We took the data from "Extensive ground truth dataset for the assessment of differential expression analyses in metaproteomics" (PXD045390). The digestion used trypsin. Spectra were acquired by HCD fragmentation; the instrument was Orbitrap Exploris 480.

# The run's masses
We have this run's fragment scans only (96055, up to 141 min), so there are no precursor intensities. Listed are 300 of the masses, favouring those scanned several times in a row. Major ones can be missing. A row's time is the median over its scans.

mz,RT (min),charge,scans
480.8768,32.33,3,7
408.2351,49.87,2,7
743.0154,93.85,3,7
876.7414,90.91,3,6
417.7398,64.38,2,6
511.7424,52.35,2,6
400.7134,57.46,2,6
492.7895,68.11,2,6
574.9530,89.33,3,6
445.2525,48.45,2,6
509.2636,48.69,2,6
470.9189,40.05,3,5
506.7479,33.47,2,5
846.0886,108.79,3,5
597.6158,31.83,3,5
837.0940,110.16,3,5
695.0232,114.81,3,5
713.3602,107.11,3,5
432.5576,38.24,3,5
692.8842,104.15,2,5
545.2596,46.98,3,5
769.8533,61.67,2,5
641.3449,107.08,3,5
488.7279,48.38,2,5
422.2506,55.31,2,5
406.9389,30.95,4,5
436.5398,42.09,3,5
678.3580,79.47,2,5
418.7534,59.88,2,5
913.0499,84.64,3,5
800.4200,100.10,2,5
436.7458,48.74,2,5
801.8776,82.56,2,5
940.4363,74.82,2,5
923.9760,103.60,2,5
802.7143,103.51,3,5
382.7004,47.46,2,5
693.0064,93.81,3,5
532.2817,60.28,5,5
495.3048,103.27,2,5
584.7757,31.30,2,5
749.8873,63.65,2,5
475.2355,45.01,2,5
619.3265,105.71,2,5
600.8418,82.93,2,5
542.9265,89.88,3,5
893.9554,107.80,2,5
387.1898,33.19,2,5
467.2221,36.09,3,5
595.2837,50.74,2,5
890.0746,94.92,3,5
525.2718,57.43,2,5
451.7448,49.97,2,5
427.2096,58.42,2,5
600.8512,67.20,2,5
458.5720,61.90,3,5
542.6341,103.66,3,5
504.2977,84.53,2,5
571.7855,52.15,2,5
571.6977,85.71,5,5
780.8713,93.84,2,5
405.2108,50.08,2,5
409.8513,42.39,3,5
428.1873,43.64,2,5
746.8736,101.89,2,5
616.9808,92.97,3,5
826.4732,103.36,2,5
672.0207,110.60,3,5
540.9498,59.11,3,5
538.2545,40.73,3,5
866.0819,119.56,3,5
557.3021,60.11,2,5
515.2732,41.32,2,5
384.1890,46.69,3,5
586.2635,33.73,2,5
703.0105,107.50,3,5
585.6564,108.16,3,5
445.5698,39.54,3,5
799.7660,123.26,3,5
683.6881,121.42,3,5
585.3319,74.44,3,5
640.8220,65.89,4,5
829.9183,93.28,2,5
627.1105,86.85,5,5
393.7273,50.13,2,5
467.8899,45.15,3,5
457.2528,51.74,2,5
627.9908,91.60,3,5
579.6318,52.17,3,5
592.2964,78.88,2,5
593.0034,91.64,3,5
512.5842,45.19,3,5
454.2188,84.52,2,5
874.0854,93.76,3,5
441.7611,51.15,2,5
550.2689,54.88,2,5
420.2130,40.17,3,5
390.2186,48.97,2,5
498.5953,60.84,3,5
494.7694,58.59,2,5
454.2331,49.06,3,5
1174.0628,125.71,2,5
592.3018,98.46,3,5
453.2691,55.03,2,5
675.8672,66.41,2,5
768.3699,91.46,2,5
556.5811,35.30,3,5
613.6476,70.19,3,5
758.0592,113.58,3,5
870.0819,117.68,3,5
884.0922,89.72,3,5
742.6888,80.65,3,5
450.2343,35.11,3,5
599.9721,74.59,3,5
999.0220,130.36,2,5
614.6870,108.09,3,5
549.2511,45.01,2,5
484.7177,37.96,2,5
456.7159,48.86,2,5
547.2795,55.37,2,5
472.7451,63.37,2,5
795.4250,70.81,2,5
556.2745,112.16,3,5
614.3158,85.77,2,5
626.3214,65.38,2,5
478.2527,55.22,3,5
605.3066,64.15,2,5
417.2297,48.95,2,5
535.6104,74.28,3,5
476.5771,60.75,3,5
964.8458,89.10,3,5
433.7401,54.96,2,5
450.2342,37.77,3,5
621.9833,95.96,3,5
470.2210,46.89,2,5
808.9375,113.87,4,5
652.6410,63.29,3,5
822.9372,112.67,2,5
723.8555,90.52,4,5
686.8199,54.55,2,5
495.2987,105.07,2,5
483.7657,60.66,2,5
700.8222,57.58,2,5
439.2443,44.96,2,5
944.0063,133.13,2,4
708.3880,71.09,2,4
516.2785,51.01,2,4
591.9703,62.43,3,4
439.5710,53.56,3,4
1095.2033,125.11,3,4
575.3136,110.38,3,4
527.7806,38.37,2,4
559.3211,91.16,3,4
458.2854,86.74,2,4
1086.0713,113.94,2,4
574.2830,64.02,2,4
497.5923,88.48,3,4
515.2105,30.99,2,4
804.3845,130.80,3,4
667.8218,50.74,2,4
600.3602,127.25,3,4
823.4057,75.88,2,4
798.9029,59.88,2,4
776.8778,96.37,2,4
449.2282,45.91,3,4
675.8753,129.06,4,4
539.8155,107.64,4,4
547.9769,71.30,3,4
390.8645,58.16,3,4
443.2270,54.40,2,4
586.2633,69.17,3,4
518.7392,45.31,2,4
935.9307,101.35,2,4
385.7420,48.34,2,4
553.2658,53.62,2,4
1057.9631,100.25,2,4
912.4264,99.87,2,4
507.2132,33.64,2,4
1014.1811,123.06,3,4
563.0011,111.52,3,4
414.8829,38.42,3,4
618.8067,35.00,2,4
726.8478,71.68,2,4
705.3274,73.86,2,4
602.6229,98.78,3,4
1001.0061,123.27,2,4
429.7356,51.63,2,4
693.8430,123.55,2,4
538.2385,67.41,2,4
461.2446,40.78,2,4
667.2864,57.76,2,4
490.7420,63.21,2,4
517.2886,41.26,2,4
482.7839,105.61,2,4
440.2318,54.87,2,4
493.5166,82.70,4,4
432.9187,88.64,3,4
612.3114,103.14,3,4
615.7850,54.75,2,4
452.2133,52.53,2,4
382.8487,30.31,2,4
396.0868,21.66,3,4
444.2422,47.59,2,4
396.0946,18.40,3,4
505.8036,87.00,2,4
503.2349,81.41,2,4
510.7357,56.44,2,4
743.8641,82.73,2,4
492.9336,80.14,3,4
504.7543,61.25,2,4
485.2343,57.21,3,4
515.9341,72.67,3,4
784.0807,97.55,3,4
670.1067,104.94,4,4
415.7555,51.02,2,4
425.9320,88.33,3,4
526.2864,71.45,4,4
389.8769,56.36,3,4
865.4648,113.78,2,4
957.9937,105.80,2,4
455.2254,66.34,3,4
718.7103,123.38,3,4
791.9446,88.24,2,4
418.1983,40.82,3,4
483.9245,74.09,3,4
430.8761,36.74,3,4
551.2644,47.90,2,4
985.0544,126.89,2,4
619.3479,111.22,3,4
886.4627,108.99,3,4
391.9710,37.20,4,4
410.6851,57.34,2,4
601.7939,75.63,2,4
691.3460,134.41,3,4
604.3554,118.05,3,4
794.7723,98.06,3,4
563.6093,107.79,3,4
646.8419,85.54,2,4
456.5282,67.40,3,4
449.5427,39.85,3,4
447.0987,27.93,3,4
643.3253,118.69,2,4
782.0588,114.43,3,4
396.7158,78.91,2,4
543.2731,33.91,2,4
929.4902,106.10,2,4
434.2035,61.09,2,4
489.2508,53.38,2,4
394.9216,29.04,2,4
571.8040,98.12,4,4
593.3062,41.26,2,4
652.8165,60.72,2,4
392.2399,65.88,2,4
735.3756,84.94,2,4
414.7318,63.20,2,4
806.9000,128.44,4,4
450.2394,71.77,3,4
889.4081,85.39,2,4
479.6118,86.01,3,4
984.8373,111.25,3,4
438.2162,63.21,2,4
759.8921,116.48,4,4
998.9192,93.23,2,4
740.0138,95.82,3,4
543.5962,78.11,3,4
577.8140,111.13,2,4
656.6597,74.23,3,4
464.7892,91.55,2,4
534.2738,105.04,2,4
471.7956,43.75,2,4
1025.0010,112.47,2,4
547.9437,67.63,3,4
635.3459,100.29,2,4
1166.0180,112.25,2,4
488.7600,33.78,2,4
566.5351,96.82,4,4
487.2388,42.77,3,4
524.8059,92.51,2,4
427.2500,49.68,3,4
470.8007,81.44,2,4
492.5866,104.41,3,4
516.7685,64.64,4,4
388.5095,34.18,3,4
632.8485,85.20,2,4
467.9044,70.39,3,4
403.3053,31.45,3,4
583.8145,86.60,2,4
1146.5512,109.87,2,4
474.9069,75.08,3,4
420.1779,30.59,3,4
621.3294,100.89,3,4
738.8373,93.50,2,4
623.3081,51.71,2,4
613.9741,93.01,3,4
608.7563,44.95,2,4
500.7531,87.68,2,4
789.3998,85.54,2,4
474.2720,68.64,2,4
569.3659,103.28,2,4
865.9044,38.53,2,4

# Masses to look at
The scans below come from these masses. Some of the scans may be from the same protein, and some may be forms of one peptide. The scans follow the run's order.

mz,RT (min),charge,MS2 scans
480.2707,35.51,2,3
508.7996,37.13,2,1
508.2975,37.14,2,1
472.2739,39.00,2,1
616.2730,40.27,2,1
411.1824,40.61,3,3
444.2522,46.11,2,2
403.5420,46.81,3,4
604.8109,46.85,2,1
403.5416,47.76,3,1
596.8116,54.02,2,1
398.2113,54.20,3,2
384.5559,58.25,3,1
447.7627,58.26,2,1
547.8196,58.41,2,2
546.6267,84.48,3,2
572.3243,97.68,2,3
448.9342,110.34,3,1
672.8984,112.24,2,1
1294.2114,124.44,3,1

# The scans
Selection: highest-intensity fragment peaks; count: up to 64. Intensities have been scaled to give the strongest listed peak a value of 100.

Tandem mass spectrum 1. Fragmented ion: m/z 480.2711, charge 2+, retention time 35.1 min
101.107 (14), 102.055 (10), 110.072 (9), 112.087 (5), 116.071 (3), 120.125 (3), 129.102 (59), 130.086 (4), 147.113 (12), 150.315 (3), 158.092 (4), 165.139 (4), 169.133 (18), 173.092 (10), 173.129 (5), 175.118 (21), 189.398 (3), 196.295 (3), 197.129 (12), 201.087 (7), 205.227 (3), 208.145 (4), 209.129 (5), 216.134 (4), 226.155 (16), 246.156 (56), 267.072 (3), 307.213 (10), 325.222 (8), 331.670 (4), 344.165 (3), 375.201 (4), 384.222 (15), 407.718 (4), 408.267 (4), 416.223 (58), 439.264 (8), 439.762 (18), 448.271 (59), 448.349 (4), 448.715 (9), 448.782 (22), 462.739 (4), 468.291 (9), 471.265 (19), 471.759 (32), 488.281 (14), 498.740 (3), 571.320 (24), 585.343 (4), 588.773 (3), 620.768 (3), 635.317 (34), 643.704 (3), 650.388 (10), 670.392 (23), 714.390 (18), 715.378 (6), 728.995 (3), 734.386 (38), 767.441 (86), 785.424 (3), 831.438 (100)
Possible identities:
1. KPVM[+15.9949]IEAR [near certain, 99%]
Protein: Cobalamin biosynthesis protein (cobW, Q1MFF3, Rhizobium johnstonii)
Interpreted peaks: 175.118 = y1 | 246.156 = y2 | 375.201 = y3 | 488.281 = y4 | 635.317 = y5 | 734.386 = y6 | 831.438 = y7 | 416.223 = y7(2+) | 226.155 = b2 | 325.222 = b3 | 585.343 = b5 | 714.390 = b6 | 785.424 = b7 | 158.092 = y1-NH3 | 571.320 = y5-CH4SO | 670.392 = y6-CH4SO | 767.441 = y7-CH4SO | 384.222 = y7-CH4SO(2+) | 208.145 = b2-H2O | 209.129 = b2-NH3 | 307.213 = b3-H2O | 650.388 = b6-CH4SO | 101.107 = a1 | 448.271 = precursor-CH4SO(2+) | 471.265 = precursor-H2O(2+) | 471.759 = precursor-NH3(2+) | 169.133 = internal PV-CO | 173.092 = internal EA-CO | 197.129 = internal PV | 201.087 = internal EA | 344.165 = internal PVM[+15.9949] | 102.055 = immonium E | 112.087 = immonium R-NH3

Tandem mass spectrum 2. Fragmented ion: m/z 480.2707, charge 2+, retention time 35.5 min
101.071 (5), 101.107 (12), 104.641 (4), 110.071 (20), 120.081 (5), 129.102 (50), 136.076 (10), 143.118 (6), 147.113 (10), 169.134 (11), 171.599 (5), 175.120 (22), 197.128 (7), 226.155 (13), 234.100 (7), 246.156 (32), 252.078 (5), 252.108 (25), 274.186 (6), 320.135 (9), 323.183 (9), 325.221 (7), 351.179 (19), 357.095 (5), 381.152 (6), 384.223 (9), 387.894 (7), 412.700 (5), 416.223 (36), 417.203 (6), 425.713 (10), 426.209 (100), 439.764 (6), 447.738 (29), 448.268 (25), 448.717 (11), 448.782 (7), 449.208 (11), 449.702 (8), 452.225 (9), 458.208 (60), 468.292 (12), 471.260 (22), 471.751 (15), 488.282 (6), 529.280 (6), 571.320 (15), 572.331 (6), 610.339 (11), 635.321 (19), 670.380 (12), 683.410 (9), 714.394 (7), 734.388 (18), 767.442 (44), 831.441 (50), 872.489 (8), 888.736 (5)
The same precursor as scan 1 and at about the same time. Shared peaks include that scan's b6, y1, y2, y4, y5, y6, y7 and y7(2+).
Possible identities:
1. KPVM[+15.9949]IEAR [near certain, 99%]
Protein: Cobalamin biosynthesis protein (cobW, Q1MFF3, Rhizobium johnstonii)
Interpreted peaks: 175.120 = y1 | 246.156 = y2 | 488.282 = y4 | 635.321 = y5 | 734.388 = y6 | 831.441 = y7 | 416.223 = y7(2+) | 226.155 = b2 | 325.221 = b3 | 714.394 = b6 | 571.320 = y5-CH4SO | 767.442 = y7-CH4SO | 384.223 = y7-CH4SO(2+) | 101.107 = a1 | 471.260 = precursor-H2O(2+)

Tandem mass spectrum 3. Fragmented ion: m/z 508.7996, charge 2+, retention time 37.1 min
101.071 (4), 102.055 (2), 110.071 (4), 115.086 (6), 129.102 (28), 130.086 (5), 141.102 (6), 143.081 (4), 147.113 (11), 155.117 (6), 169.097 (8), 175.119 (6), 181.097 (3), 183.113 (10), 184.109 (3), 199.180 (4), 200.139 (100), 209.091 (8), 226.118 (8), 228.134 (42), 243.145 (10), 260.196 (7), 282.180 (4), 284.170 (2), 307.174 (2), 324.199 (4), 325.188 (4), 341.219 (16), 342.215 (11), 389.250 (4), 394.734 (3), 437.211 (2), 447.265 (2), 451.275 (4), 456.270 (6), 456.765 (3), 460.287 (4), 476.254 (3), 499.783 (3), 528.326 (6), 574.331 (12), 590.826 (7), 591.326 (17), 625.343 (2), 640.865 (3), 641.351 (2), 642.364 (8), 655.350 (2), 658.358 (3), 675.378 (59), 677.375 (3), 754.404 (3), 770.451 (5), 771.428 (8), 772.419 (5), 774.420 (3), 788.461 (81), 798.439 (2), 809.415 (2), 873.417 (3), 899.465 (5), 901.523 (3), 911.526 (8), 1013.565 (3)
Possible identities:
1. NLLTNAGGKK via the M+1 peak [near certain, 99%]
Protein: Cobalamin biosynthesis protein (cobW, Q1MFF3, Rhizobium johnstonii)
Interpreted peaks: 147.113 = y1 | 389.250 = y4 | 460.287 = y5 | 574.331 = y6 | 675.378 = y7 | 788.461 = y8 | 394.734 = y8(2+) | 451.275 = y9(2+) | 228.134 = b2 | 341.219 = b3 | 129.102 = y1-H2O | 130.086 = y1-NH3 | 770.451 = y8-H2O | 771.428 = y8-NH3 | 200.139 = a2 | 499.783 = precursor-NH3(2+) | 243.145 = internal GGK

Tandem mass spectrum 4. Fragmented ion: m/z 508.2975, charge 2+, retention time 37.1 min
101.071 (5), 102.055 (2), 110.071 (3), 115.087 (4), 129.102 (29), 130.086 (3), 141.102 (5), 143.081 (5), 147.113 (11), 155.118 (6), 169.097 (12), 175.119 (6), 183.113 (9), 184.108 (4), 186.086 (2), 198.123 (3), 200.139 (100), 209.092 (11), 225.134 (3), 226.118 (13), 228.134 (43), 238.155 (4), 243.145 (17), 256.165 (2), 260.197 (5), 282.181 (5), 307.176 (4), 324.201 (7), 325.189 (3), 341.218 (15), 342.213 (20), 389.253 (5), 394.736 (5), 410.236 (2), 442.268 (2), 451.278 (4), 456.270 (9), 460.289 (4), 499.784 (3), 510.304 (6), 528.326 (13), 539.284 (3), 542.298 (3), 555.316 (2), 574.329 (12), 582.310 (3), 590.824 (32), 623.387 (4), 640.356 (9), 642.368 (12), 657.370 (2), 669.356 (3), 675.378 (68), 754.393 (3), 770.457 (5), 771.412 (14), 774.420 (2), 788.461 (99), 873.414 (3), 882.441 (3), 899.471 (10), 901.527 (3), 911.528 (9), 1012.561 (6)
Possible identities:
1. NLLTNAGGKK [near certain, 99%]
Protein: Cobalamin biosynthesis protein (cobW, Q1MFF3, Rhizobium johnstonii)
Interpreted peaks: 147.113 = y1 | 389.253 = y4 | 460.289 = y5 | 574.329 = y6 | 675.378 = y7 | 788.461 = y8 | 394.736 = y8(2+) | 451.278 = y9(2+) | 228.134 = b2 | 341.218 = b3 | 442.268 = b4 | 129.102 = y1-H2O | 130.086 = y1-NH3 | 657.370 = y7-H2O | 770.457 = y8-H2O | 539.284 = b5-NH3 | 200.139 = a2 | 499.784 = precursor-NH3(2+) | 186.086 = internal NA
Another precursor seems to contribute: NKVPALQENPQKR, charge 3, m/z 507.95; its peaks: 175.119 = y1 | 243.145 = b2 | 342.213 = b3 | 510.304 = b5 | 528.326 = y4 | 623.387 = b6 | 642.368 = y5 | 771.412 = y6 | 899.471 = y7

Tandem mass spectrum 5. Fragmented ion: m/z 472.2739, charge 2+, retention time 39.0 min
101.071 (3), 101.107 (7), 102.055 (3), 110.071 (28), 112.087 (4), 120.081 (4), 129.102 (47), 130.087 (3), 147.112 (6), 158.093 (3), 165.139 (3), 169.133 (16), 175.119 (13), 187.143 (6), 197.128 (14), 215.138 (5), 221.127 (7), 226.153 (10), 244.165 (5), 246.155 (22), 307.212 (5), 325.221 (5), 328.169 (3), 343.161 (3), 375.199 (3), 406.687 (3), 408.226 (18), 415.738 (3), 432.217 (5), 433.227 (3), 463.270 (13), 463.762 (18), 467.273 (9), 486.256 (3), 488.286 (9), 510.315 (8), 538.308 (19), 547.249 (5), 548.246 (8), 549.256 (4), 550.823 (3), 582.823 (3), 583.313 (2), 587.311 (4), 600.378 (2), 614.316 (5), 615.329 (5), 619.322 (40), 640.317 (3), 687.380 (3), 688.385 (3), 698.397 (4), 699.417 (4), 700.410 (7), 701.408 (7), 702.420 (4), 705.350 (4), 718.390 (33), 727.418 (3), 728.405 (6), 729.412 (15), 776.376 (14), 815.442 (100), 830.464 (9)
Compared with scan 2, the neutral mass is about 15.99 Da lighter. Shared peaks include that scan's b2, b3, y1, y2 and y4. Shifted by that mass, divided by the ion's charge: that scan's b6 to 698.397, y5 to 619.322, y6 to 718.390, y7 to 815.442, y7(2+) to 408.226.
Possible identities:
1. KPVMIEAR [near certain, 99%]
Protein: Cobalamin biosynthesis protein (cobW, Q1MFF3, Rhizobium johnstonii)
Interpreted peaks: 175.119 = y1 | 246.155 = y2 | 375.199 = y3 | 488.286 = y4 | 619.322 = y5 | 718.390 = y6 | 815.442 = y7 | 408.226 = y7(2+) | 226.153 = b2 | 325.221 = b3 | 698.397 = b6 | 158.093 = y1-NH3 | 307.212 = b3-H2O | 101.107 = a1 | 463.270 = precursor-H2O(2+) | 463.762 = precursor-NH3(2+) | 169.133 = internal PV-CO | 197.128 = internal PV | 328.169 = internal PVM | 102.055 = immonium E | 112.087 = immonium R-NH3

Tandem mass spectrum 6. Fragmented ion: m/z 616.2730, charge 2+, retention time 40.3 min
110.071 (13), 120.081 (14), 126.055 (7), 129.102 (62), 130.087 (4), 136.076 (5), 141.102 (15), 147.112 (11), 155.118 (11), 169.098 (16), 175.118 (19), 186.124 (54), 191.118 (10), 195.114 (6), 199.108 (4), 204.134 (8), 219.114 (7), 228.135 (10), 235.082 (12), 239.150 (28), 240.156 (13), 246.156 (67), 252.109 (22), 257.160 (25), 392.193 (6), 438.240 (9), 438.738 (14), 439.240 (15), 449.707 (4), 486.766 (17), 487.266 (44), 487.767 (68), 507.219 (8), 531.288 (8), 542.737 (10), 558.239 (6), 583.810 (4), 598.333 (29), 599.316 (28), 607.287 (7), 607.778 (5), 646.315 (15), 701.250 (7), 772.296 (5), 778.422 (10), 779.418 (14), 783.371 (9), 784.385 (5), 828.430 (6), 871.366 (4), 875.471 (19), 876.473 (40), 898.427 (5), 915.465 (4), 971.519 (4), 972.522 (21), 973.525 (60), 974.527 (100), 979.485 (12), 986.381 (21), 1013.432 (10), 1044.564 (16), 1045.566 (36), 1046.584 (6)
Possible identities:
1. FADDHDAVDAR [near certain, 99%]
Protein: Cobalamin biosynthesis protein (cobW, Q1MFF3, Rhizobium johnstonii)
Interpreted peaks: 175.118 = y1 | 246.156 = y2 | 531.288 = y5 | 646.315 = y6 | 783.371 = y7 | 392.193 = y7(2+) | 449.707 = y8(2+) | 1013.432 = y9 | 507.219 = y9(2+) | 542.737 = y10(2+) | 219.114 = b2 | 701.250 = b6 | 772.296 = b7 | 871.366 = b8 | 986.381 = b9 | 191.118 = a2 | 110.071 = immonium H | 120.081 = immonium F

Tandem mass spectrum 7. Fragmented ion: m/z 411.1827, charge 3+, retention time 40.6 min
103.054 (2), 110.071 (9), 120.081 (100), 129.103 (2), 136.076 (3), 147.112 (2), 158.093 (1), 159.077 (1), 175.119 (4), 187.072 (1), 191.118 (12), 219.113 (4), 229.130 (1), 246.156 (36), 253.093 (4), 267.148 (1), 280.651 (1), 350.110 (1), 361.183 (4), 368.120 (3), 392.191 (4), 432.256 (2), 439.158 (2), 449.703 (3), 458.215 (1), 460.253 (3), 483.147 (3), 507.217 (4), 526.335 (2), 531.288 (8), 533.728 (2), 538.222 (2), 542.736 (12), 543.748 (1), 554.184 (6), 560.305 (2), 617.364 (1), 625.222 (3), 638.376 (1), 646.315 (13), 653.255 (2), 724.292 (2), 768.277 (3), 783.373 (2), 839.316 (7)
Same neutral mass as scan 6, in a different charge state and at about the same time. The peaks in common include scan 6's y2, y5, y6, y7, y7(2+), y8(2+), y9(2+) and y10(2+).
Possible identities:
1. FADDHDAVDAR [near certain, 99%]
Protein: Cobalamin biosynthesis protein (cobW, Q1MFF3, Rhizobium johnstonii)
Interpreted peaks: 175.119 = y1 | 246.156 = y2 | 361.183 = y3 | 460.253 = y4 | 531.288 = y5 | 646.315 = y6 | 783.373 = y7 | 392.191 = y7(2+) | 449.703 = y8(2+) | 507.217 = y9(2+) | 542.736 = y10(2+) | 219.113 = b2 | 158.093 = y1-NH3 | 229.130 = y2-NH3 | 533.728 = y10-H2O(2+) | 191.118 = a2 | 159.077 = internal AD-CO | 187.072 = internal AD | 253.093 = internal DH | 368.120 = internal DDH | 439.158 = internal ADDH | 483.147 = internal DDHD | 110.071 = immonium H | 120.081 = immonium F

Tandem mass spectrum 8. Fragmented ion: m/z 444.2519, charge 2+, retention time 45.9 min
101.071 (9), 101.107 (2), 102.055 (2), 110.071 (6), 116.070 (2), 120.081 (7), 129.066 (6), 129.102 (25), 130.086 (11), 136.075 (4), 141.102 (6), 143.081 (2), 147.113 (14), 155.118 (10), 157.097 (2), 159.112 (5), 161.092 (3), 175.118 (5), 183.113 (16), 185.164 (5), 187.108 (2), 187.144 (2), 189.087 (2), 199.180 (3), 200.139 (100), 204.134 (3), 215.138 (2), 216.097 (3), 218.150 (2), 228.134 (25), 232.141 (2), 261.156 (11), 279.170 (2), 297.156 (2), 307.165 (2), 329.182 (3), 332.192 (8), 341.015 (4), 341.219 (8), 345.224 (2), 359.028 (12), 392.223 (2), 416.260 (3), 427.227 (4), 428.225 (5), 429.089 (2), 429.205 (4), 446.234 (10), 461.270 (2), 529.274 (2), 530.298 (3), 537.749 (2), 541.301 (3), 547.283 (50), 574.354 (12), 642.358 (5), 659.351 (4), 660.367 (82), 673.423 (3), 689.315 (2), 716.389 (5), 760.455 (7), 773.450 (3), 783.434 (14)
Compared with scan 4, the neutral mass is about 128.09 Da lighter. The peaks in common include that scan's b2, b3 and y1. Moved by the same mass: scan 4's y4 to 261.156 (y3 here), y5 to 332.192 (y4 here), y6 to 446.234 (y5 here), y7 to 547.283 (y6 here), y8 to 660.367 (y7 here).
Possible identities:
1. NLLTNAGGK [near certain, 99%]
Protein: Cobalamin biosynthesis protein (cobW, Q1MFF3, Rhizobium johnstonii)
Interpreted peaks: 147.113 = y1 | 204.134 = y2 | 261.156 = y3 | 332.192 = y4 | 446.234 = y5 | 547.283 = y6 | 660.367 = y7 | 773.450 = y8 | 228.134 = b2 | 341.219 = b3 | 129.102 = y1-H2O | 130.086 = y1-NH3 | 187.108 = y2-NH3 | 429.205 = y5-NH3 | 529.274 = y6-H2O | 642.358 = y7-H2O | 200.139 = a2 | 187.144 = internal LT-CO | 215.138 = internal LT | 329.182 = internal LTN | 101.107 = immonium K
Another precursor seems to contribute: GASVINTVK, charge 2, m/z 444.76; its peaks: 129.066 = b2 | 216.097 = b3 | 461.270 = y4 | 574.354 = y5 | 673.423 = y6 | 760.455 = y7

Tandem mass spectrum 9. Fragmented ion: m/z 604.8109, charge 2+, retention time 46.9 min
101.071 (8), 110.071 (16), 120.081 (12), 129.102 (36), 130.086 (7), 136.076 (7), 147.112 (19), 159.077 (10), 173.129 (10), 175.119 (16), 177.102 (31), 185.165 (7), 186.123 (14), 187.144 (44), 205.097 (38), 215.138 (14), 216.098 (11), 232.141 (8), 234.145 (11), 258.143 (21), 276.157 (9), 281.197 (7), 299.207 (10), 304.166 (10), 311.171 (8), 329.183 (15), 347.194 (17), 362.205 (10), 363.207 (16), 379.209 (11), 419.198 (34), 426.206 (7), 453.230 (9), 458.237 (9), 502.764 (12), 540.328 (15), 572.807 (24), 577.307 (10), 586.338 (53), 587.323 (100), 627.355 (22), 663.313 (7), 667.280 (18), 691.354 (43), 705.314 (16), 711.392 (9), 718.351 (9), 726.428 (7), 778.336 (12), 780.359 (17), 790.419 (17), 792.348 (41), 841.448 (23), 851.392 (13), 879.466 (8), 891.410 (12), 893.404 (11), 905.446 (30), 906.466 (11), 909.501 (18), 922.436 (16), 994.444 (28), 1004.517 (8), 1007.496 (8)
Possible identities:
1. GFVDVSGKPM[+15.9949]R [near certain, 99%]
Protein: Cobalamin biosynthesis protein (cobW, Q1MFF3, Rhizobium johnstonii)
Interpreted peaks: 175.119 = y1 | 691.354 = y6 | 905.446 = y8 | 453.230 = y8(2+) | 1004.517 = y9 | 502.764 = y9(2+) | 205.097 = b2 | 304.166 = b3 | 419.198 = b4 | 790.419 = b8 | 540.328 = y5-CH4SO | 627.355 = y6-CH4SO | 726.428 = y7-CH4SO | 841.448 = y8-CH4SO | 177.102 = a2 | 572.807 = precursor-CH4SO(2+) | 120.081 = immonium F
Another precursor seems to contribute: AGGHASDALAAVSGNNESGK, charge 3, m/z 604.95; its peaks: 147.112 = y1 | 667.280 = b8 | 705.314 = y7 | 780.359 = b9 | 792.348 = y8 | 891.410 = y9 | 922.436 = b11

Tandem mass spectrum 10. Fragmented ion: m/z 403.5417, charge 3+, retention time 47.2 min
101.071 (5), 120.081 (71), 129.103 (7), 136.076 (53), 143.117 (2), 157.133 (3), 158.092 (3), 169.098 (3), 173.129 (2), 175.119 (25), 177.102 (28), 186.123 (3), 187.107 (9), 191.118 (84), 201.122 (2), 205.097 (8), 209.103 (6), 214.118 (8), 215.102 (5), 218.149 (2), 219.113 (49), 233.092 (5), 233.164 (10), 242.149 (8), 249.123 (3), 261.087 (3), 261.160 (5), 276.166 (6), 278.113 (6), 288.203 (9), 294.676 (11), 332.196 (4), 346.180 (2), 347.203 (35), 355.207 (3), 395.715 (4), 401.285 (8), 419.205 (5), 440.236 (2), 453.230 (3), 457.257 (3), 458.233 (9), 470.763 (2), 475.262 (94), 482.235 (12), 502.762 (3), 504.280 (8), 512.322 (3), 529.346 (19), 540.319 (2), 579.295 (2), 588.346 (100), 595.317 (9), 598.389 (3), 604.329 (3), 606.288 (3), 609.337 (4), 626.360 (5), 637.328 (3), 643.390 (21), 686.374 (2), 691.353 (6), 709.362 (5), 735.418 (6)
The same neutral mass as scan 9, at another charge and at about the same time. Shared peaks include that scan's b2, y1, y6, y8(2+) and y9(2+).
Possible identities:
1. GFVDVSGKPM[+15.9949]R [near certain, 99%]
Protein: Cobalamin biosynthesis protein (cobW, Q1MFF3, Rhizobium johnstonii)
Interpreted peaks: 175.119 = y1 | 419.205 = y3 | 604.329 = y5 | 691.353 = y6 | 346.180 = y6(2+) | 453.230 = y8(2+) | 502.762 = y9(2+) | 205.097 = b2 | 158.092 = y1-NH3 | 355.207 = y3-CH4SO | 470.763 = y9-CH4SO(2+) | 177.102 = a2 | 276.166 = a3 | 120.081 = immonium F
Another precursor seems to contribute: AFIQATR, charge 2, m/z 403.73; its peaks: 219.113 = b2 | 332.196 = b3 | 347.203 = y3 | 475.262 = y4 | 588.346 = y5 | 735.418 = y6

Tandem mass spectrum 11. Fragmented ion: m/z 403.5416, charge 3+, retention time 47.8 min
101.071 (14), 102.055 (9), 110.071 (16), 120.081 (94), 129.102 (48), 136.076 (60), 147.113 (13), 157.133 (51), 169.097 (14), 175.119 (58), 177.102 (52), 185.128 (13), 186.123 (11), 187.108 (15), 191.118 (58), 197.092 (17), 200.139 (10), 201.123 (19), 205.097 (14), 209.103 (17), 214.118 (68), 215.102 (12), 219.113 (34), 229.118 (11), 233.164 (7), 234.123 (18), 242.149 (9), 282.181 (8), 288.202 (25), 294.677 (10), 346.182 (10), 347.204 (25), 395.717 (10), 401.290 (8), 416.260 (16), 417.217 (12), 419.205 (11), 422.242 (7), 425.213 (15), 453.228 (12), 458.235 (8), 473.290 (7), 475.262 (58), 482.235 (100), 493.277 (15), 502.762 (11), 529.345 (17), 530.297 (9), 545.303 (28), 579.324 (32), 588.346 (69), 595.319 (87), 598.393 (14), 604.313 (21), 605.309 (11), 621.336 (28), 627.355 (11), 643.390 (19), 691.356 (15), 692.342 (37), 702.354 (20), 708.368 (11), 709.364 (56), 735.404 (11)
Same precursor as scan 10. The peaks in common include that scan's b2, y1, y3, y6, y6(2+), y8(2+) and y9(2+).
Possible identities:
1. GFVDVSGKPM[+15.9949]R [near certain, 99%]
Protein: Cobalamin biosynthesis protein (cobW, Q1MFF3, Rhizobium johnstonii)
Interpreted peaks: 175.119 = y1 | 419.205 = y3 | 691.356 = y6 | 346.182 = y6(2+) | 395.717 = y7(2+) | 453.228 = y8(2+) | 502.762 = y9(2+) | 205.097 = b2 | 627.355 = y6-CH4SO | 177.102 = a2 | 120.081 = immonium F

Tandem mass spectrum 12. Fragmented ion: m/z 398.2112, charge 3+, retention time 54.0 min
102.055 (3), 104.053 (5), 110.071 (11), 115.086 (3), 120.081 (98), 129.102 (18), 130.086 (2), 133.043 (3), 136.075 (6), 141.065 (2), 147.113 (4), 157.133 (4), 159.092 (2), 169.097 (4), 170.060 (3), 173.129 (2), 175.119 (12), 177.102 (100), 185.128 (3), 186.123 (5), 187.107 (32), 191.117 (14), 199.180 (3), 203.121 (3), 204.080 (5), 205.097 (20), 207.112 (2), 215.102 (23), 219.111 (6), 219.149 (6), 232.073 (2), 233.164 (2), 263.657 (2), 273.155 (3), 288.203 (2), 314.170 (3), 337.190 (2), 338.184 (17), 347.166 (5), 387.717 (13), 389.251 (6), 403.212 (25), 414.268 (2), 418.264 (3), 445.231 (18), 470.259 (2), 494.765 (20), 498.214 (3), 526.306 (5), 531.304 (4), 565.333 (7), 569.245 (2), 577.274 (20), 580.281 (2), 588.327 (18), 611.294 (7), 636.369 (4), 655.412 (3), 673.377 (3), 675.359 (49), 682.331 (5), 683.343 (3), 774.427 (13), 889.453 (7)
Compared with scan 11, this peptide measures about 15.99 Da lighter. Shared peaks include that scan's b2 and y1. Moved by the same mass, divided by the ion's charge: that scan's y3 to 403.212, y6 to 675.359, y6(2+) to 338.184, y7(2+) to 387.717, y8(2+) to 445.231.
Possible identities:
1. GFVDVSGKPMR [near certain, 99%]
Protein: Cobalamin biosynthesis protein (cobW, Q1MFF3, Rhizobium johnstonii)
Interpreted peaks: 175.119 = y1 | 403.212 = y3 | 531.304 = y4 | 588.327 = y5 | 675.359 = y6 | 338.184 = y6(2+) | 774.427 = y7 | 387.717 = y7(2+) | 889.453 = y8 | 445.231 = y8(2+) | 494.765 = y9(2+) | 205.097 = b2 | 177.102 = a2 | 169.097 = internal VS-H2O | 186.123 = internal GK | 187.107 = internal VS | 215.102 = internal VD | 273.155 = internal SGK | 314.170 = internal VDV | 104.053 = immonium M | 120.081 = immonium F

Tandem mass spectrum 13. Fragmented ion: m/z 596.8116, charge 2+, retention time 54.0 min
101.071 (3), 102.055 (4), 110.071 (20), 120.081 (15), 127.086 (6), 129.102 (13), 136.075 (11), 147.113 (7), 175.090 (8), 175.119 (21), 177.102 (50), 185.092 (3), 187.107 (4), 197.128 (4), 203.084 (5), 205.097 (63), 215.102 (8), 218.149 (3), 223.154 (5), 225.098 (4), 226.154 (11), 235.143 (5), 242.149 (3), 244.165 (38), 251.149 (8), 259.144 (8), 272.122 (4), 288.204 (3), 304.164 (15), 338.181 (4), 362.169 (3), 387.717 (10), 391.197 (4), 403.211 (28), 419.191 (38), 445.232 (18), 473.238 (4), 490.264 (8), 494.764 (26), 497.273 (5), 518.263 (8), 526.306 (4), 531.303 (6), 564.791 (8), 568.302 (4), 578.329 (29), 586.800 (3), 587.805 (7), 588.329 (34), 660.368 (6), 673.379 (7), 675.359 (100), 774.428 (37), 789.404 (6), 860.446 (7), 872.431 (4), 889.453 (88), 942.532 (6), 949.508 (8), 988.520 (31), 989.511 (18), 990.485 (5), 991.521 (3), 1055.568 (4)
The same neutral mass as scan 12, in a different charge state and at about the same time. Shared peaks include scan 12's y5, y6, y6(2+), y7, y7(2+), y8, y8(2+) and y9(2+).
Possible identities:
1. GFVDVSGKPMR [near certain, 99%]
Protein: Cobalamin biosynthesis protein (cobW, Q1MFF3, Rhizobium johnstonii)
Interpreted peaks: 175.119 = y1 | 403.211 = y3 | 531.303 = y4 | 588.329 = y5 | 675.359 = y6 | 338.181 = y6(2+) | 774.428 = y7 | 387.717 = y7(2+) | 889.453 = y8 | 445.232 = y8(2+) | 988.520 = y9 | 494.764 = y9(2+) | 568.302 = y10(2+) | 205.097 = b2 | 304.164 = b3 | 419.191 = b4 | 518.263 = b5 | 872.431 = y8-NH3 | 177.102 = a2 | 391.197 = a4 | 490.264 = a5 | 587.805 = precursor-H2O(2+) | 187.107 = internal VS | 215.102 = internal VD | 226.154 = internal KP | 362.169 = internal FVD | 120.081 = immonium F

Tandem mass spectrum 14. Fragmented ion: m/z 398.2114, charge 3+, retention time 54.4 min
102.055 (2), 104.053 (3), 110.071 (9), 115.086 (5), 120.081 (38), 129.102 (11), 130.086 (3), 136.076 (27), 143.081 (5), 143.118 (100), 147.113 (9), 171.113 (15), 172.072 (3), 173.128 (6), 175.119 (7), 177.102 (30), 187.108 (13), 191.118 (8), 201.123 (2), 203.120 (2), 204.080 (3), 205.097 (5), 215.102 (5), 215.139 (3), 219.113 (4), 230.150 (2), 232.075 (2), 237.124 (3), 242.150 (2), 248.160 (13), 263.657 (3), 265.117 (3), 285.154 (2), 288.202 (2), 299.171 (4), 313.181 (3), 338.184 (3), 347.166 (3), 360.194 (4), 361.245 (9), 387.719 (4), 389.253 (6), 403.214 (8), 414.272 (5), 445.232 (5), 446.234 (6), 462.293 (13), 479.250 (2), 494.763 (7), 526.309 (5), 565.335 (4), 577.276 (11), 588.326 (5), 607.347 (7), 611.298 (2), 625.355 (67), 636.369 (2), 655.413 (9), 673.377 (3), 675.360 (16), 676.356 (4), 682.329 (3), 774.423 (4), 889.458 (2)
The same precursor as scan 12 and at about the same time. Recurring here: that scan's y5, y6, y6(2+), y7, y7(2+), y8, y8(2+) and y9(2+).
Possible identities:
1. GFVDVSGKPMR [near certain, 99%]
Protein: Cobalamin biosynthesis protein (cobW, Q1MFF3, Rhizobium johnstonii)
Interpreted peaks: 175.119 = y1 | 403.214 = y3 | 588.326 = y5 | 675.360 = y6 | 338.184 = y6(2+) | 774.423 = y7 | 387.719 = y7(2+) | 889.458 = y8 | 445.232 = y8(2+) | 494.763 = y9(2+) | 205.097 = b2 | 177.102 = a2 | 104.053 = immonium M | 120.081 = immonium F

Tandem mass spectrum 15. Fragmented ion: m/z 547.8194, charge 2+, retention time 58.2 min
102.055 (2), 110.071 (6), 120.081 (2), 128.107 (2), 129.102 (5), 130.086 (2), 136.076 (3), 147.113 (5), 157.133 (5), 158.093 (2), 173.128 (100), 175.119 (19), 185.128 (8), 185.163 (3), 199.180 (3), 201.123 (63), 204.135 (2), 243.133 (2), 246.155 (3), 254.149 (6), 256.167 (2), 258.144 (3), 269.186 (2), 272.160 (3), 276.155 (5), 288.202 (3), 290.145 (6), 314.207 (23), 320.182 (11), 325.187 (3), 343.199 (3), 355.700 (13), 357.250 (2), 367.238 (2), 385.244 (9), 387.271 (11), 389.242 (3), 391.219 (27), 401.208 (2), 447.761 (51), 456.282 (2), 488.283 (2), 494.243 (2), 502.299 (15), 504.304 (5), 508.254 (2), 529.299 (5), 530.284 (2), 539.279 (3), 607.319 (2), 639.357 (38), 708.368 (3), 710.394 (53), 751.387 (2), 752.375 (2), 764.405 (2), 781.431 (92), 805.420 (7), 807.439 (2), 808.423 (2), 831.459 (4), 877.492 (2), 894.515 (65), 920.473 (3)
Possible identities:
1. SIIAAHDVLR [near certain, 99%]
Protein: Cobalamin biosynthesis protein (cobW, Q1MFF3, Rhizobium johnstonii)
Interpreted peaks: 175.119 = y1 | 288.202 = y2 | 387.271 = y3 | 502.299 = y4 | 639.357 = y5 | 320.182 = y5(2+) | 710.394 = y6 | 355.700 = y6(2+) | 781.431 = y7 | 391.219 = y7(2+) | 894.515 = y8 | 447.761 = y8(2+) | 504.304 = y9(2+) | 201.123 = b2 | 314.207 = b3 | 385.244 = b4 | 456.282 = b5 | 708.368 = b7 | 807.439 = b8 | 158.093 = y1-NH3 | 764.405 = y7-NH3 | 877.492 = y8-NH3 | 173.128 = a2 | 357.250 = a4 | 157.133 = internal IA-CO | 185.128 = internal IA | 256.167 = internal IAA | 110.071 = immonium H

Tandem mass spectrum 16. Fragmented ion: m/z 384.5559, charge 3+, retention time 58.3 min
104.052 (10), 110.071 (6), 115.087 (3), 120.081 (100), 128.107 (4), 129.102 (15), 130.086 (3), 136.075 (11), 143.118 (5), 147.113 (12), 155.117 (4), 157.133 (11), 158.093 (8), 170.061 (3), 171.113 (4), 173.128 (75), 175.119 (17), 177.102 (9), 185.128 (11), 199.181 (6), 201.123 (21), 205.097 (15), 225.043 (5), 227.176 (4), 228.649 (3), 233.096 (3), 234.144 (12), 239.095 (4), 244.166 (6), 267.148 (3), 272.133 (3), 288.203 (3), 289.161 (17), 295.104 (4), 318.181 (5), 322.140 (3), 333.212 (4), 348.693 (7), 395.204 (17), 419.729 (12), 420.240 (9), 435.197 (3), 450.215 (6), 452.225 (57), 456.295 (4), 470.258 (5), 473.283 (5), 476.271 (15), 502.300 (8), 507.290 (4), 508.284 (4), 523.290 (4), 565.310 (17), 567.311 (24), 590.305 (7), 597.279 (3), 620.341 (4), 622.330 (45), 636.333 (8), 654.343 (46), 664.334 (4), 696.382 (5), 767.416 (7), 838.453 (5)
Relative to scan 15, the neutral mass is about 57.02 Da heavier. Shared peaks include that scan's b2, y1, y2 and y4. Moved by the same mass, divided by the ion's charge: that scan's y5 to 696.382, y5(2+) to 348.693, y6 to 767.416, y7 to 838.453, y7(2+) to 419.729.
Possible identities:
1. SIIAAH[+57.0215]DVLR [likely, 75%]
Protein: Cobalamin biosynthesis protein (cobW, Q1MFF3, Rhizobium johnstonii), if the peptide is right
Interpreted peaks: 175.119 = y1 | 288.203 = y2 | 502.300 = y4 | 696.382 = y5 | 348.693 = y5(2+) | 767.416 = y6 | 838.453 = y7 | 419.729 = y7(2+) | 476.271 = y8(2+) | 201.123 = b2 | 158.093 = y1-NH3 | 173.128 = a2 | 110.071 = immonium H

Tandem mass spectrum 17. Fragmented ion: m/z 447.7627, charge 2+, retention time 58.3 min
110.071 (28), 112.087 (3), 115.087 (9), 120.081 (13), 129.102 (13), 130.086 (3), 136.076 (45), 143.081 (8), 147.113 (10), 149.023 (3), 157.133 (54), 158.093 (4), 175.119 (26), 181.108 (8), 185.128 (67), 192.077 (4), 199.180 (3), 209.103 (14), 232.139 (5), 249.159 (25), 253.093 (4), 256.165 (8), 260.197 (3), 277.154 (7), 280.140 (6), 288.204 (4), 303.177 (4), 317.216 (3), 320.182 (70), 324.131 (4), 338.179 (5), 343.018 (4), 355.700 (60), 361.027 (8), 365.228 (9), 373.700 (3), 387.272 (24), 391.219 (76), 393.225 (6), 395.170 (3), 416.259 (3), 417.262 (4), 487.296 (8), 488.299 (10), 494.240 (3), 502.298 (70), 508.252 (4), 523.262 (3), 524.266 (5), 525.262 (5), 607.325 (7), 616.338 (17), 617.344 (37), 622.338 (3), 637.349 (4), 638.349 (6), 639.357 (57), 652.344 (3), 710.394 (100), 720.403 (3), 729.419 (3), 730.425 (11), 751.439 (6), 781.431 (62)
Relative to scan 15, the neutral mass is about 200.11 Da lighter. The peaks in common include scan 15's y3, y4, y5, y5(2+), y6, y6(2+), y7 and y7(2+). Shifted by that mass: that scan's b4 to 185.128 (b2 here), b5 to 256.165 (b3 here), b7 to 508.252 (b5 here), b8 to 607.325 (b6 here).
Possible identities:
1. IAAHDVLR [near certain, 99%]
Protein: Cobalamin biosynthesis protein (cobW, Q1MFF3, Rhizobium johnstonii)
Interpreted peaks: 175.119 = y1 | 288.204 = y2 | 387.272 = y3 | 502.298 = y4 | 639.357 = y5 | 320.182 = y5(2+) | 710.394 = y6 | 355.700 = y6(2+) | 781.431 = y7 | 391.219 = y7(2+) | 185.128 = b2 | 256.165 = b3 | 393.225 = b4 | 508.252 = b5 | 607.325 = b6 | 720.403 = b7 | 158.093 = y1-NH3 | 157.133 = a2 | 365.228 = a4 | 115.087 = internal AA-CO | 143.081 = internal AA | 181.108 = internal AH-CO | 209.103 = internal AH | 253.093 = internal HD | 280.140 = internal AAH | 324.131 = internal AHD | 395.170 = internal AAHD | 110.071 = immonium H | 112.087 = immonium R-NH3

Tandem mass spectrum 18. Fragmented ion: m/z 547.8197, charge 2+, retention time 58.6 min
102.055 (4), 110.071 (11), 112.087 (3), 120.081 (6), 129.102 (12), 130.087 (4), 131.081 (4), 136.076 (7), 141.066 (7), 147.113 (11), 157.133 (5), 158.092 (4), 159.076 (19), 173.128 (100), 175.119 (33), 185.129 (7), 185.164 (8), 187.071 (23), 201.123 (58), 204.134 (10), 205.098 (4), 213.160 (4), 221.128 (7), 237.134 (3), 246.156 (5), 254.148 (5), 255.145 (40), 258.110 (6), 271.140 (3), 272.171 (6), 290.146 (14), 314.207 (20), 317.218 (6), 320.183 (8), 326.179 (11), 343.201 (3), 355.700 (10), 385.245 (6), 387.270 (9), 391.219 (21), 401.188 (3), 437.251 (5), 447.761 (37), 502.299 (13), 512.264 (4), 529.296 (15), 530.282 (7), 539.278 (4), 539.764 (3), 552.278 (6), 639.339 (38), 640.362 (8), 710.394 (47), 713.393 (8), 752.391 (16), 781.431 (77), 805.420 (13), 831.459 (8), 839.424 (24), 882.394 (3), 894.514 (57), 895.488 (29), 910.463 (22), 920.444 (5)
Same precursor as scan 15 and at about the same time. Shared peaks include that scan's y4, y5(2+), y6, y6(2+), y7, y7(2+), y8 and y8(2+).
Possible identities:
1. SIIAAHDVLR [near certain, 99%]
Protein: Cobalamin biosynthesis protein (cobW, Q1MFF3, Rhizobium johnstonii)
Interpreted peaks: 175.119 = y1 | 387.270 = y3 | 502.299 = y4 | 320.183 = y5(2+) | 710.394 = y6 | 355.700 = y6(2+) | 781.431 = y7 | 391.219 = y7(2+) | 894.514 = y8 | 447.761 = y8(2+) | 201.123 = b2 | 314.207 = b3 | 385.245 = b4 | 158.092 = y1-NH3 | 173.128 = a2 | 157.133 = internal IA-CO | 185.129 = internal IA | 185.164 = internal VL-CO | 213.160 = internal VL | 110.071 = immonium H | 112.087 = immonium R-NH3
Another precursor seems to contribute: GEASLSDVYR, charge 2, m/z 548.77; its peaks: 187.071 = b2 | 258.110 = b3 | 437.251 = y3 | 552.278 = y4 | 752.391 = y6 | 839.424 = y7 | 910.463 = y8

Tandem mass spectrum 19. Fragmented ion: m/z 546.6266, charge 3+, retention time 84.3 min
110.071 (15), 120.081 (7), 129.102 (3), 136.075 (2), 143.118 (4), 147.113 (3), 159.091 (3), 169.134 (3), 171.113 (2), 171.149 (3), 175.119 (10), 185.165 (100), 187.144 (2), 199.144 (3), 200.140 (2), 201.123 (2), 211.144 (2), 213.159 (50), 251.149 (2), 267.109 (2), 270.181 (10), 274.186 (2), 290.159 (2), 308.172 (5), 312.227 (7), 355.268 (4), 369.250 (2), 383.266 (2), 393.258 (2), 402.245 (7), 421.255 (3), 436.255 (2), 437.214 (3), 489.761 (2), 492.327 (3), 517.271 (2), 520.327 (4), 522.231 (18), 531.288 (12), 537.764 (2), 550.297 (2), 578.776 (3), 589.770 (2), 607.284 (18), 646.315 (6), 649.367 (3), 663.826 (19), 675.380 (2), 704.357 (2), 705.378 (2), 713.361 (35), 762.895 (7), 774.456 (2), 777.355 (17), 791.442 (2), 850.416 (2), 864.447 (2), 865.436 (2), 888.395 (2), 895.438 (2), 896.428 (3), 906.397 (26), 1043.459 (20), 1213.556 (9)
Possible identities:
1. LVVIGLHEMDEGAVR [near certain, 99%]
Protein: Cobalamin biosynthesis protein (cobW, Q1MFF3, Rhizobium johnstonii)
Interpreted peaks: 175.119 = y1 | 274.186 = y2 | 402.245 = y4 | 531.288 = y5 | 646.315 = y6 | 777.355 = y7 | 906.397 = y8 | 1043.459 = y9 | 522.231 = y9(2+) | 578.776 = y10(2+) | 1213.556 = y11 | 607.284 = y11(2+) | 663.826 = y12(2+) | 713.361 = y13(2+) | 762.895 = y14(2+) | 213.159 = b2 | 312.227 = b3 | 888.395 = y8-H2O | 704.357 = y13-H2O(2+) | 185.165 = a2 | 143.118 = internal IG-CO | 171.113 = internal IG | 171.149 = internal VV-CO | 199.144 = internal VV | 251.149 = internal LH | 267.109 = internal HE | 270.181 = internal VIG | 308.172 = internal GLH | 369.250 = internal VVIG | 383.266 = internal VIGL | 421.255 = internal IGLH | 437.214 = internal GLHE | 110.071 = immonium H

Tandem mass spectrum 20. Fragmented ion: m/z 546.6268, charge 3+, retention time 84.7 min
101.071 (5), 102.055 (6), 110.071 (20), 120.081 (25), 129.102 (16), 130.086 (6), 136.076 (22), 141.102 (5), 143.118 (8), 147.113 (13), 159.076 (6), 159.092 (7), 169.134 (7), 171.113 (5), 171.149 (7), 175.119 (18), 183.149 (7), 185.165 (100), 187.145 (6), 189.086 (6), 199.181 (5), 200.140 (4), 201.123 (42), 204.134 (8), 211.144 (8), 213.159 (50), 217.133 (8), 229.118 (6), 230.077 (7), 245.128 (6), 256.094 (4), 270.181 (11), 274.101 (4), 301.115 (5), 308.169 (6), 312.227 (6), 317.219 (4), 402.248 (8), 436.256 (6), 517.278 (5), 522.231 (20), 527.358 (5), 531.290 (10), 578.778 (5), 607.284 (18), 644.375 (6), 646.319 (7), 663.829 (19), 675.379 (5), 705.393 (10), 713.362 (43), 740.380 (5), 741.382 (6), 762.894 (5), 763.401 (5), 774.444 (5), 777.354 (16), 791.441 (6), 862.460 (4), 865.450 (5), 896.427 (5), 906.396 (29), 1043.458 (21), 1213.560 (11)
Same precursor as scan 19 and at about the same time. Recurring here: scan 19's y9, y9(2+), y10(2+), y11, y11(2+), y12(2+), y13(2+) and y14(2+).
Possible identities:
1. LVVIGLHEMDEGAVR [near certain, 99%]
Protein: Cobalamin biosynthesis protein (cobW, Q1MFF3, Rhizobium johnstonii)
Interpreted peaks: 175.119 = y1 | 402.248 = y4 | 531.290 = y5 | 646.319 = y6 | 777.354 = y7 | 906.396 = y8 | 1043.458 = y9 | 522.231 = y9(2+) | 578.778 = y10(2+) | 1213.560 = y11 | 607.284 = y11(2+) | 663.829 = y12(2+) | 713.362 = y13(2+) | 762.894 = y14(2+) | 213.159 = b2 | 312.227 = b3 | 185.165 = a2 | 143.118 = internal IG-CO | 171.113 = internal IG | 270.181 = internal VIG | 308.169 = internal GLH | 102.055 = immonium E | 110.071 = immonium H | 763.401 = y14(2+) 13C

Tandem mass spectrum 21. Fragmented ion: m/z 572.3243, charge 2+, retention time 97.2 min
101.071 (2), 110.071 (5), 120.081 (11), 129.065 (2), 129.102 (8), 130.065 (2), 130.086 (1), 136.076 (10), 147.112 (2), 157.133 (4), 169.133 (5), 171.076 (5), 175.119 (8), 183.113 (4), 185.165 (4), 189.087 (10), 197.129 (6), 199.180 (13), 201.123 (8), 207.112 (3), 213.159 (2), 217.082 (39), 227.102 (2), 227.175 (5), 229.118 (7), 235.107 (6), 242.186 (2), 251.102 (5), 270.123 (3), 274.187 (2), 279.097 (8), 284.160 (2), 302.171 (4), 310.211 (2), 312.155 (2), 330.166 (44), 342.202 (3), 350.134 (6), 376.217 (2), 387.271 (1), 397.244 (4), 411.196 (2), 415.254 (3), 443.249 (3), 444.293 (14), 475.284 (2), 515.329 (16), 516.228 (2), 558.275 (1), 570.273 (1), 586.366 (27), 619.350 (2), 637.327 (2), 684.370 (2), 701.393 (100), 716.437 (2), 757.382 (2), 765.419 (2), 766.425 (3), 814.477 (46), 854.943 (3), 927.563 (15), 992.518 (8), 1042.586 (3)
Possible identities:
1. TDLIDAAGLVR [near certain, 99%]
Protein: Cobalamin biosynthesis protein (cobW, Q1MFF3, Rhizobium johnstonii)
Interpreted peaks: 175.119 = y1 | 274.187 = y2 | 387.271 = y3 | 444.293 = y4 | 515.329 = y5 | 586.366 = y6 | 701.393 = y7 | 814.477 = y8 | 927.563 = y9 | 1042.586 = y10 | 217.082 = b2 | 330.166 = b3 | 443.249 = b4 | 558.275 = b5 | 684.370 = y7-NH3 | 312.155 = b3-H2O | 189.087 = a2 | 302.171 = a3 | 415.254 = a4 | 101.071 = internal AG-CO | 129.065 = internal AG | 185.165 = internal LV-CO | 199.180 = internal LI-CO | 201.123 = internal DL-CO | 213.159 = internal LV | 227.175 = internal LI | 229.118 = internal DL | 342.202 = internal DLI

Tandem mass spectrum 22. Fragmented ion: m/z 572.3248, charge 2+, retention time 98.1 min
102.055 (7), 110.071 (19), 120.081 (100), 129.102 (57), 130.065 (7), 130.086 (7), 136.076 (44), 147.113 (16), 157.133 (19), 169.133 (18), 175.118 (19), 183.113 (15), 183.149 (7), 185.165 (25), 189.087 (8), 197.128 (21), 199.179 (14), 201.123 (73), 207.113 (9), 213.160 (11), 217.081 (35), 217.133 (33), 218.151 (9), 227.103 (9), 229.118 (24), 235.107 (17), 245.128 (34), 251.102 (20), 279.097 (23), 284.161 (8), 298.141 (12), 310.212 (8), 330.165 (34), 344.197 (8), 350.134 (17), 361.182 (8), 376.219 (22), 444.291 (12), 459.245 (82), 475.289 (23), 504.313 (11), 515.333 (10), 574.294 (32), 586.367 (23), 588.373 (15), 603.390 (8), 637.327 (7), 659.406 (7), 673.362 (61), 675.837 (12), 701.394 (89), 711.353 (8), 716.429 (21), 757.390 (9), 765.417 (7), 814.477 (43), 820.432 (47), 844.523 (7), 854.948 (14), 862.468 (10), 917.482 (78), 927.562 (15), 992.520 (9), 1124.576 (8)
The same precursor as scan 21. The peaks in common include that scan's b3, y1, y4, y5, y6, y7, y8 and y9.
Possible identities:
1. TDLIDAAGLVR [near certain, 99%]
Protein: Cobalamin biosynthesis protein (cobW, Q1MFF3, Rhizobium johnstonii)
Interpreted peaks: 175.118 = y1 | 444.291 = y4 | 515.333 = y5 | 586.367 = y6 | 701.394 = y7 | 814.477 = y8 | 927.562 = y9 | 217.081 = b2 | 330.165 = b3 | 189.087 = a2
Another precursor seems to contribute: KVLSDMAIHEPEAFGALVSAAK, charge 4, m/z 571.80; its peaks: 147.113 = y1 | 218.151 = y2 | 376.219 = y4 | 475.289 = y5 | 588.373 = y6 | 659.406 = y7 | 716.429 = y8 | 1124.576 = b10

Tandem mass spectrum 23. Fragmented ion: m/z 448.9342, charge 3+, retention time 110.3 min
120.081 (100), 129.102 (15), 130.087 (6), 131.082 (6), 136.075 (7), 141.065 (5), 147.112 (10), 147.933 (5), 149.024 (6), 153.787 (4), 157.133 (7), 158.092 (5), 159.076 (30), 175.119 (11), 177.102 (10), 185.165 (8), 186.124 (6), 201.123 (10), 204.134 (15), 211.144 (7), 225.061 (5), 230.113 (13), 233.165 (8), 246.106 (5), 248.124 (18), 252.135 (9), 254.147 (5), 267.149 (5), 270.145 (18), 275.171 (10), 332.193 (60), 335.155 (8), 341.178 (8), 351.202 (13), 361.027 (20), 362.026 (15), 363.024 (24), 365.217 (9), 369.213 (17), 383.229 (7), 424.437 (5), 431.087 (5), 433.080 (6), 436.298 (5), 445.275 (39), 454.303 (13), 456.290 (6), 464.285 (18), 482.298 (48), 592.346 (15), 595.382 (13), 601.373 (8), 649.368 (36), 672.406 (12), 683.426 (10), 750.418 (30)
Possible identities:
1. IPATVITGFLGAGK [near certain, 99%]
Protein: Cobalamin biosynthesis protein (cobW, Q1MFF3, Rhizobium johnstonii)
Interpreted peaks: 147.112 = y1 | 204.134 = y2 | 275.171 = y3 | 332.193 = y4 | 445.275 = y5 | 592.346 = y6 | 649.368 = y7 | 750.418 = y8 | 211.144 = b2 | 383.229 = b4 | 482.298 = b5 | 595.382 = b6 | 129.102 = y1-H2O | 130.087 = y1-NH3 | 186.124 = y2-H2O | 365.217 = b4-H2O | 464.285 = b5-H2O | 454.303 = a5 | 131.082 = internal TG-CO | 141.065 = internal TG-H2O | 159.076 = internal TG | 201.123 = internal TV | 252.135 = internal PAT-H2O | 270.145 = internal PAT | 369.213 = internal PATV | 120.081 = immonium F

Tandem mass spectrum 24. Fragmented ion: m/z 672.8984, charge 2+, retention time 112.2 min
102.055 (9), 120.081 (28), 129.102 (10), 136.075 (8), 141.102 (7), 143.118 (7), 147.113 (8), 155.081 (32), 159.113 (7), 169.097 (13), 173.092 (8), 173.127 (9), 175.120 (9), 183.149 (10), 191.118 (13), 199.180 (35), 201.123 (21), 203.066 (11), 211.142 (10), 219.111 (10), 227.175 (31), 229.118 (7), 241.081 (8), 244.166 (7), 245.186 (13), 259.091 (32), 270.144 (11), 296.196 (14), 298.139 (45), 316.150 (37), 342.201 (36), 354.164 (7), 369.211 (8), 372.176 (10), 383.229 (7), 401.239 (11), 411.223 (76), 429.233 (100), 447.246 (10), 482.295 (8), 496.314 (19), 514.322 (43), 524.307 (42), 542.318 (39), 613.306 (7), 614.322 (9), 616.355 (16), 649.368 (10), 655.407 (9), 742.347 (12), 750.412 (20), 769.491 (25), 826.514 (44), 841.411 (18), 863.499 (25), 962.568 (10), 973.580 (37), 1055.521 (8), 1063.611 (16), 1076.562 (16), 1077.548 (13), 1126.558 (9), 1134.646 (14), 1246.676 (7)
Same neutral mass as scan 23, in a different charge state, but 2 min later. The peaks in common include that scan's b2, b4, b5, y1, y7 and y8.
Possible identities:
1. IPATVITGFLGAGK [very likely, 90%]
Protein: Cobalamin biosynthesis protein (cobW, Q1MFF3, Rhizobium johnstonii)
Interpreted peaks: 147.113 = y1 | 649.368 = y7 | 750.412 = y8 | 863.499 = y9 | 962.568 = y10 | 1063.611 = y11 | 1134.646 = y12 | 616.355 = y13(2+) | 211.142 = b2 | 383.229 = b4 | 482.295 = b5 | 129.102 = y1-H2O | 183.149 = a2 | 120.081 = immonium F
Another precursor seems to contribute: EEIFGPVVSVIR, charge 2, m/z 672.87; its peaks: 175.120 = y1 | 259.091 = b2 | 372.176 = b3 | 769.491 = y7 | 826.514 = y8 | 973.580 = y9

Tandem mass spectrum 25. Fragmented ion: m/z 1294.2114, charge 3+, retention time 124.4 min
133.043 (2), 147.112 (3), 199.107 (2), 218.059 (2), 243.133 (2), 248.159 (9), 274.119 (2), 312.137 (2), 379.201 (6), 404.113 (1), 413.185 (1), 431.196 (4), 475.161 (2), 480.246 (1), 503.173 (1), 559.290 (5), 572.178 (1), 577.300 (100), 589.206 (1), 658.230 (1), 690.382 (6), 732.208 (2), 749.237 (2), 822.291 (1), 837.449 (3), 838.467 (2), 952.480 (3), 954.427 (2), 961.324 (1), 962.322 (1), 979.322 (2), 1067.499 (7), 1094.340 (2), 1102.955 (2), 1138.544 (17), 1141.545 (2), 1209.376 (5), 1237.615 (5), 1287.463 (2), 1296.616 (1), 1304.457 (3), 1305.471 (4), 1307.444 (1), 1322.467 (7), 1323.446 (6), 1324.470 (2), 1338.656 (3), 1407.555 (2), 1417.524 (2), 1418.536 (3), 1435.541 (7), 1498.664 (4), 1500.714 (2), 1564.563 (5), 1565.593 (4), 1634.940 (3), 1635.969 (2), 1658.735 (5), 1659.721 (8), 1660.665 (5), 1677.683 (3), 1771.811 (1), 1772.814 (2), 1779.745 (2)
Possible identities:
1. GC[+57.0215]GAENC[+57.0215]TEDDIIELTNGC[+57.0215]IC[+57.0215]C[+57.0215]TVADDFIPTMTK [near certain, 99%]
Protein: Cobalamin biosynthesis protein (cobW, Q1MFF3, Rhizobium johnstonii)
Interpreted peaks: 147.112 = y1 | 248.159 = y2 | 379.201 = y3 | 480.246 = y4 | 577.300 = y5 | 690.382 = y6 | 837.449 = y7 | 952.480 = y8 | 1067.499 = y9 | 1138.544 = y10 | 1237.615 = y11 | 1338.656 = y12 | 1498.664 = y13 | 1658.735 = y14 | 1771.811 = y15 | 218.059 = b2 | 475.161 = b5 | 589.206 = b6 | 749.237 = b7 | 979.322 = b9 | 1094.340 = b10 | 1209.376 = b11 | 1322.467 = b12 | 1435.541 = b13 | 1564.563 = b14 | 1677.683 = b15 | 559.290 = y5-H2O | 572.178 = b6-NH3 | 732.208 = b7-NH3 | 961.324 = b9-H2O | 1304.457 = b12-H2O | 1417.524 = b13-H2O | 1418.536 = b13-NH3 | 1660.665 = b15-NH3 | 1407.555 = a13 | 199.107 = internal PT | 243.133 = internal IE | 274.119 = internal C[+57.0215]I | 431.196 = internal PTMT | 133.043 = immonium C(cam) | 962.322 = b9-H2O 13C | 1305.471 = b12-H2O 13C | 1772.814 = y15 13C

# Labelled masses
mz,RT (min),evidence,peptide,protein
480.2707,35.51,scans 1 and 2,KPVM[+15.9949]IEAR,cobW
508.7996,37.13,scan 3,NLLTNAGGKK via the M+1 peak,cobW
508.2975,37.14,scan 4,NLLTNAGGKK,cobW
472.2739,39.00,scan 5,KPVMIEAR,cobW
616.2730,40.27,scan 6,FADDHDAVDAR,cobW
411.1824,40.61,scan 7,FADDHDAVDAR,cobW
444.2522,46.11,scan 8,NLLTNAGGK,cobW
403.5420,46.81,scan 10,GFVDVSGKPM[+15.9949]R,cobW
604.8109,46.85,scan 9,GFVDVSGKPM[+15.9949]R,cobW
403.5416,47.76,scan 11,GFVDVSGKPM[+15.9949]R,cobW
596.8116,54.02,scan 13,GFVDVSGKPMR,cobW
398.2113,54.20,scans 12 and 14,GFVDVSGKPMR,cobW
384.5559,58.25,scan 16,SIIAAH[+57.0215]DVLR (uncertain),"cobW, if the peptide is right"
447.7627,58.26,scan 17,IAAHDVLR,cobW
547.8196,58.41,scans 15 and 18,SIIAAHDVLR,cobW
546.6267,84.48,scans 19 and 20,LVVIGLHEMDEGAVR,cobW
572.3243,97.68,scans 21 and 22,TDLIDAAGLVR,cobW
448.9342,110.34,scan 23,IPATVITGFLGAGK,cobW
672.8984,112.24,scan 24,IPATVITGFLGAGK,cobW
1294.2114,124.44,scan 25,GC[+57.0215]GAENC[+57.0215]TEDDIIELTNGC[+57.0215]IC[+57.0215]C[+57.0215]TVADDFIPTMTK,cobW

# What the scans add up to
- Scans 1, 2, 3, 4, 5, 6, 7, 8, 9, 10, 11, 12, 13, 14, 15, 17, 18, 19, 20, 21, 22, 23, 24 and 25: 11 peptides of Cobalamin biosynthesis protein (cobW, Q1MFF3, Rhizobium johnstonii). These scans cover residues 6-19, 25-34, 54-87, 143-153, 185-195, 207-214, 278-287, 290-300 and 328-342 of its 349 residues. Scan 16 may belong here too.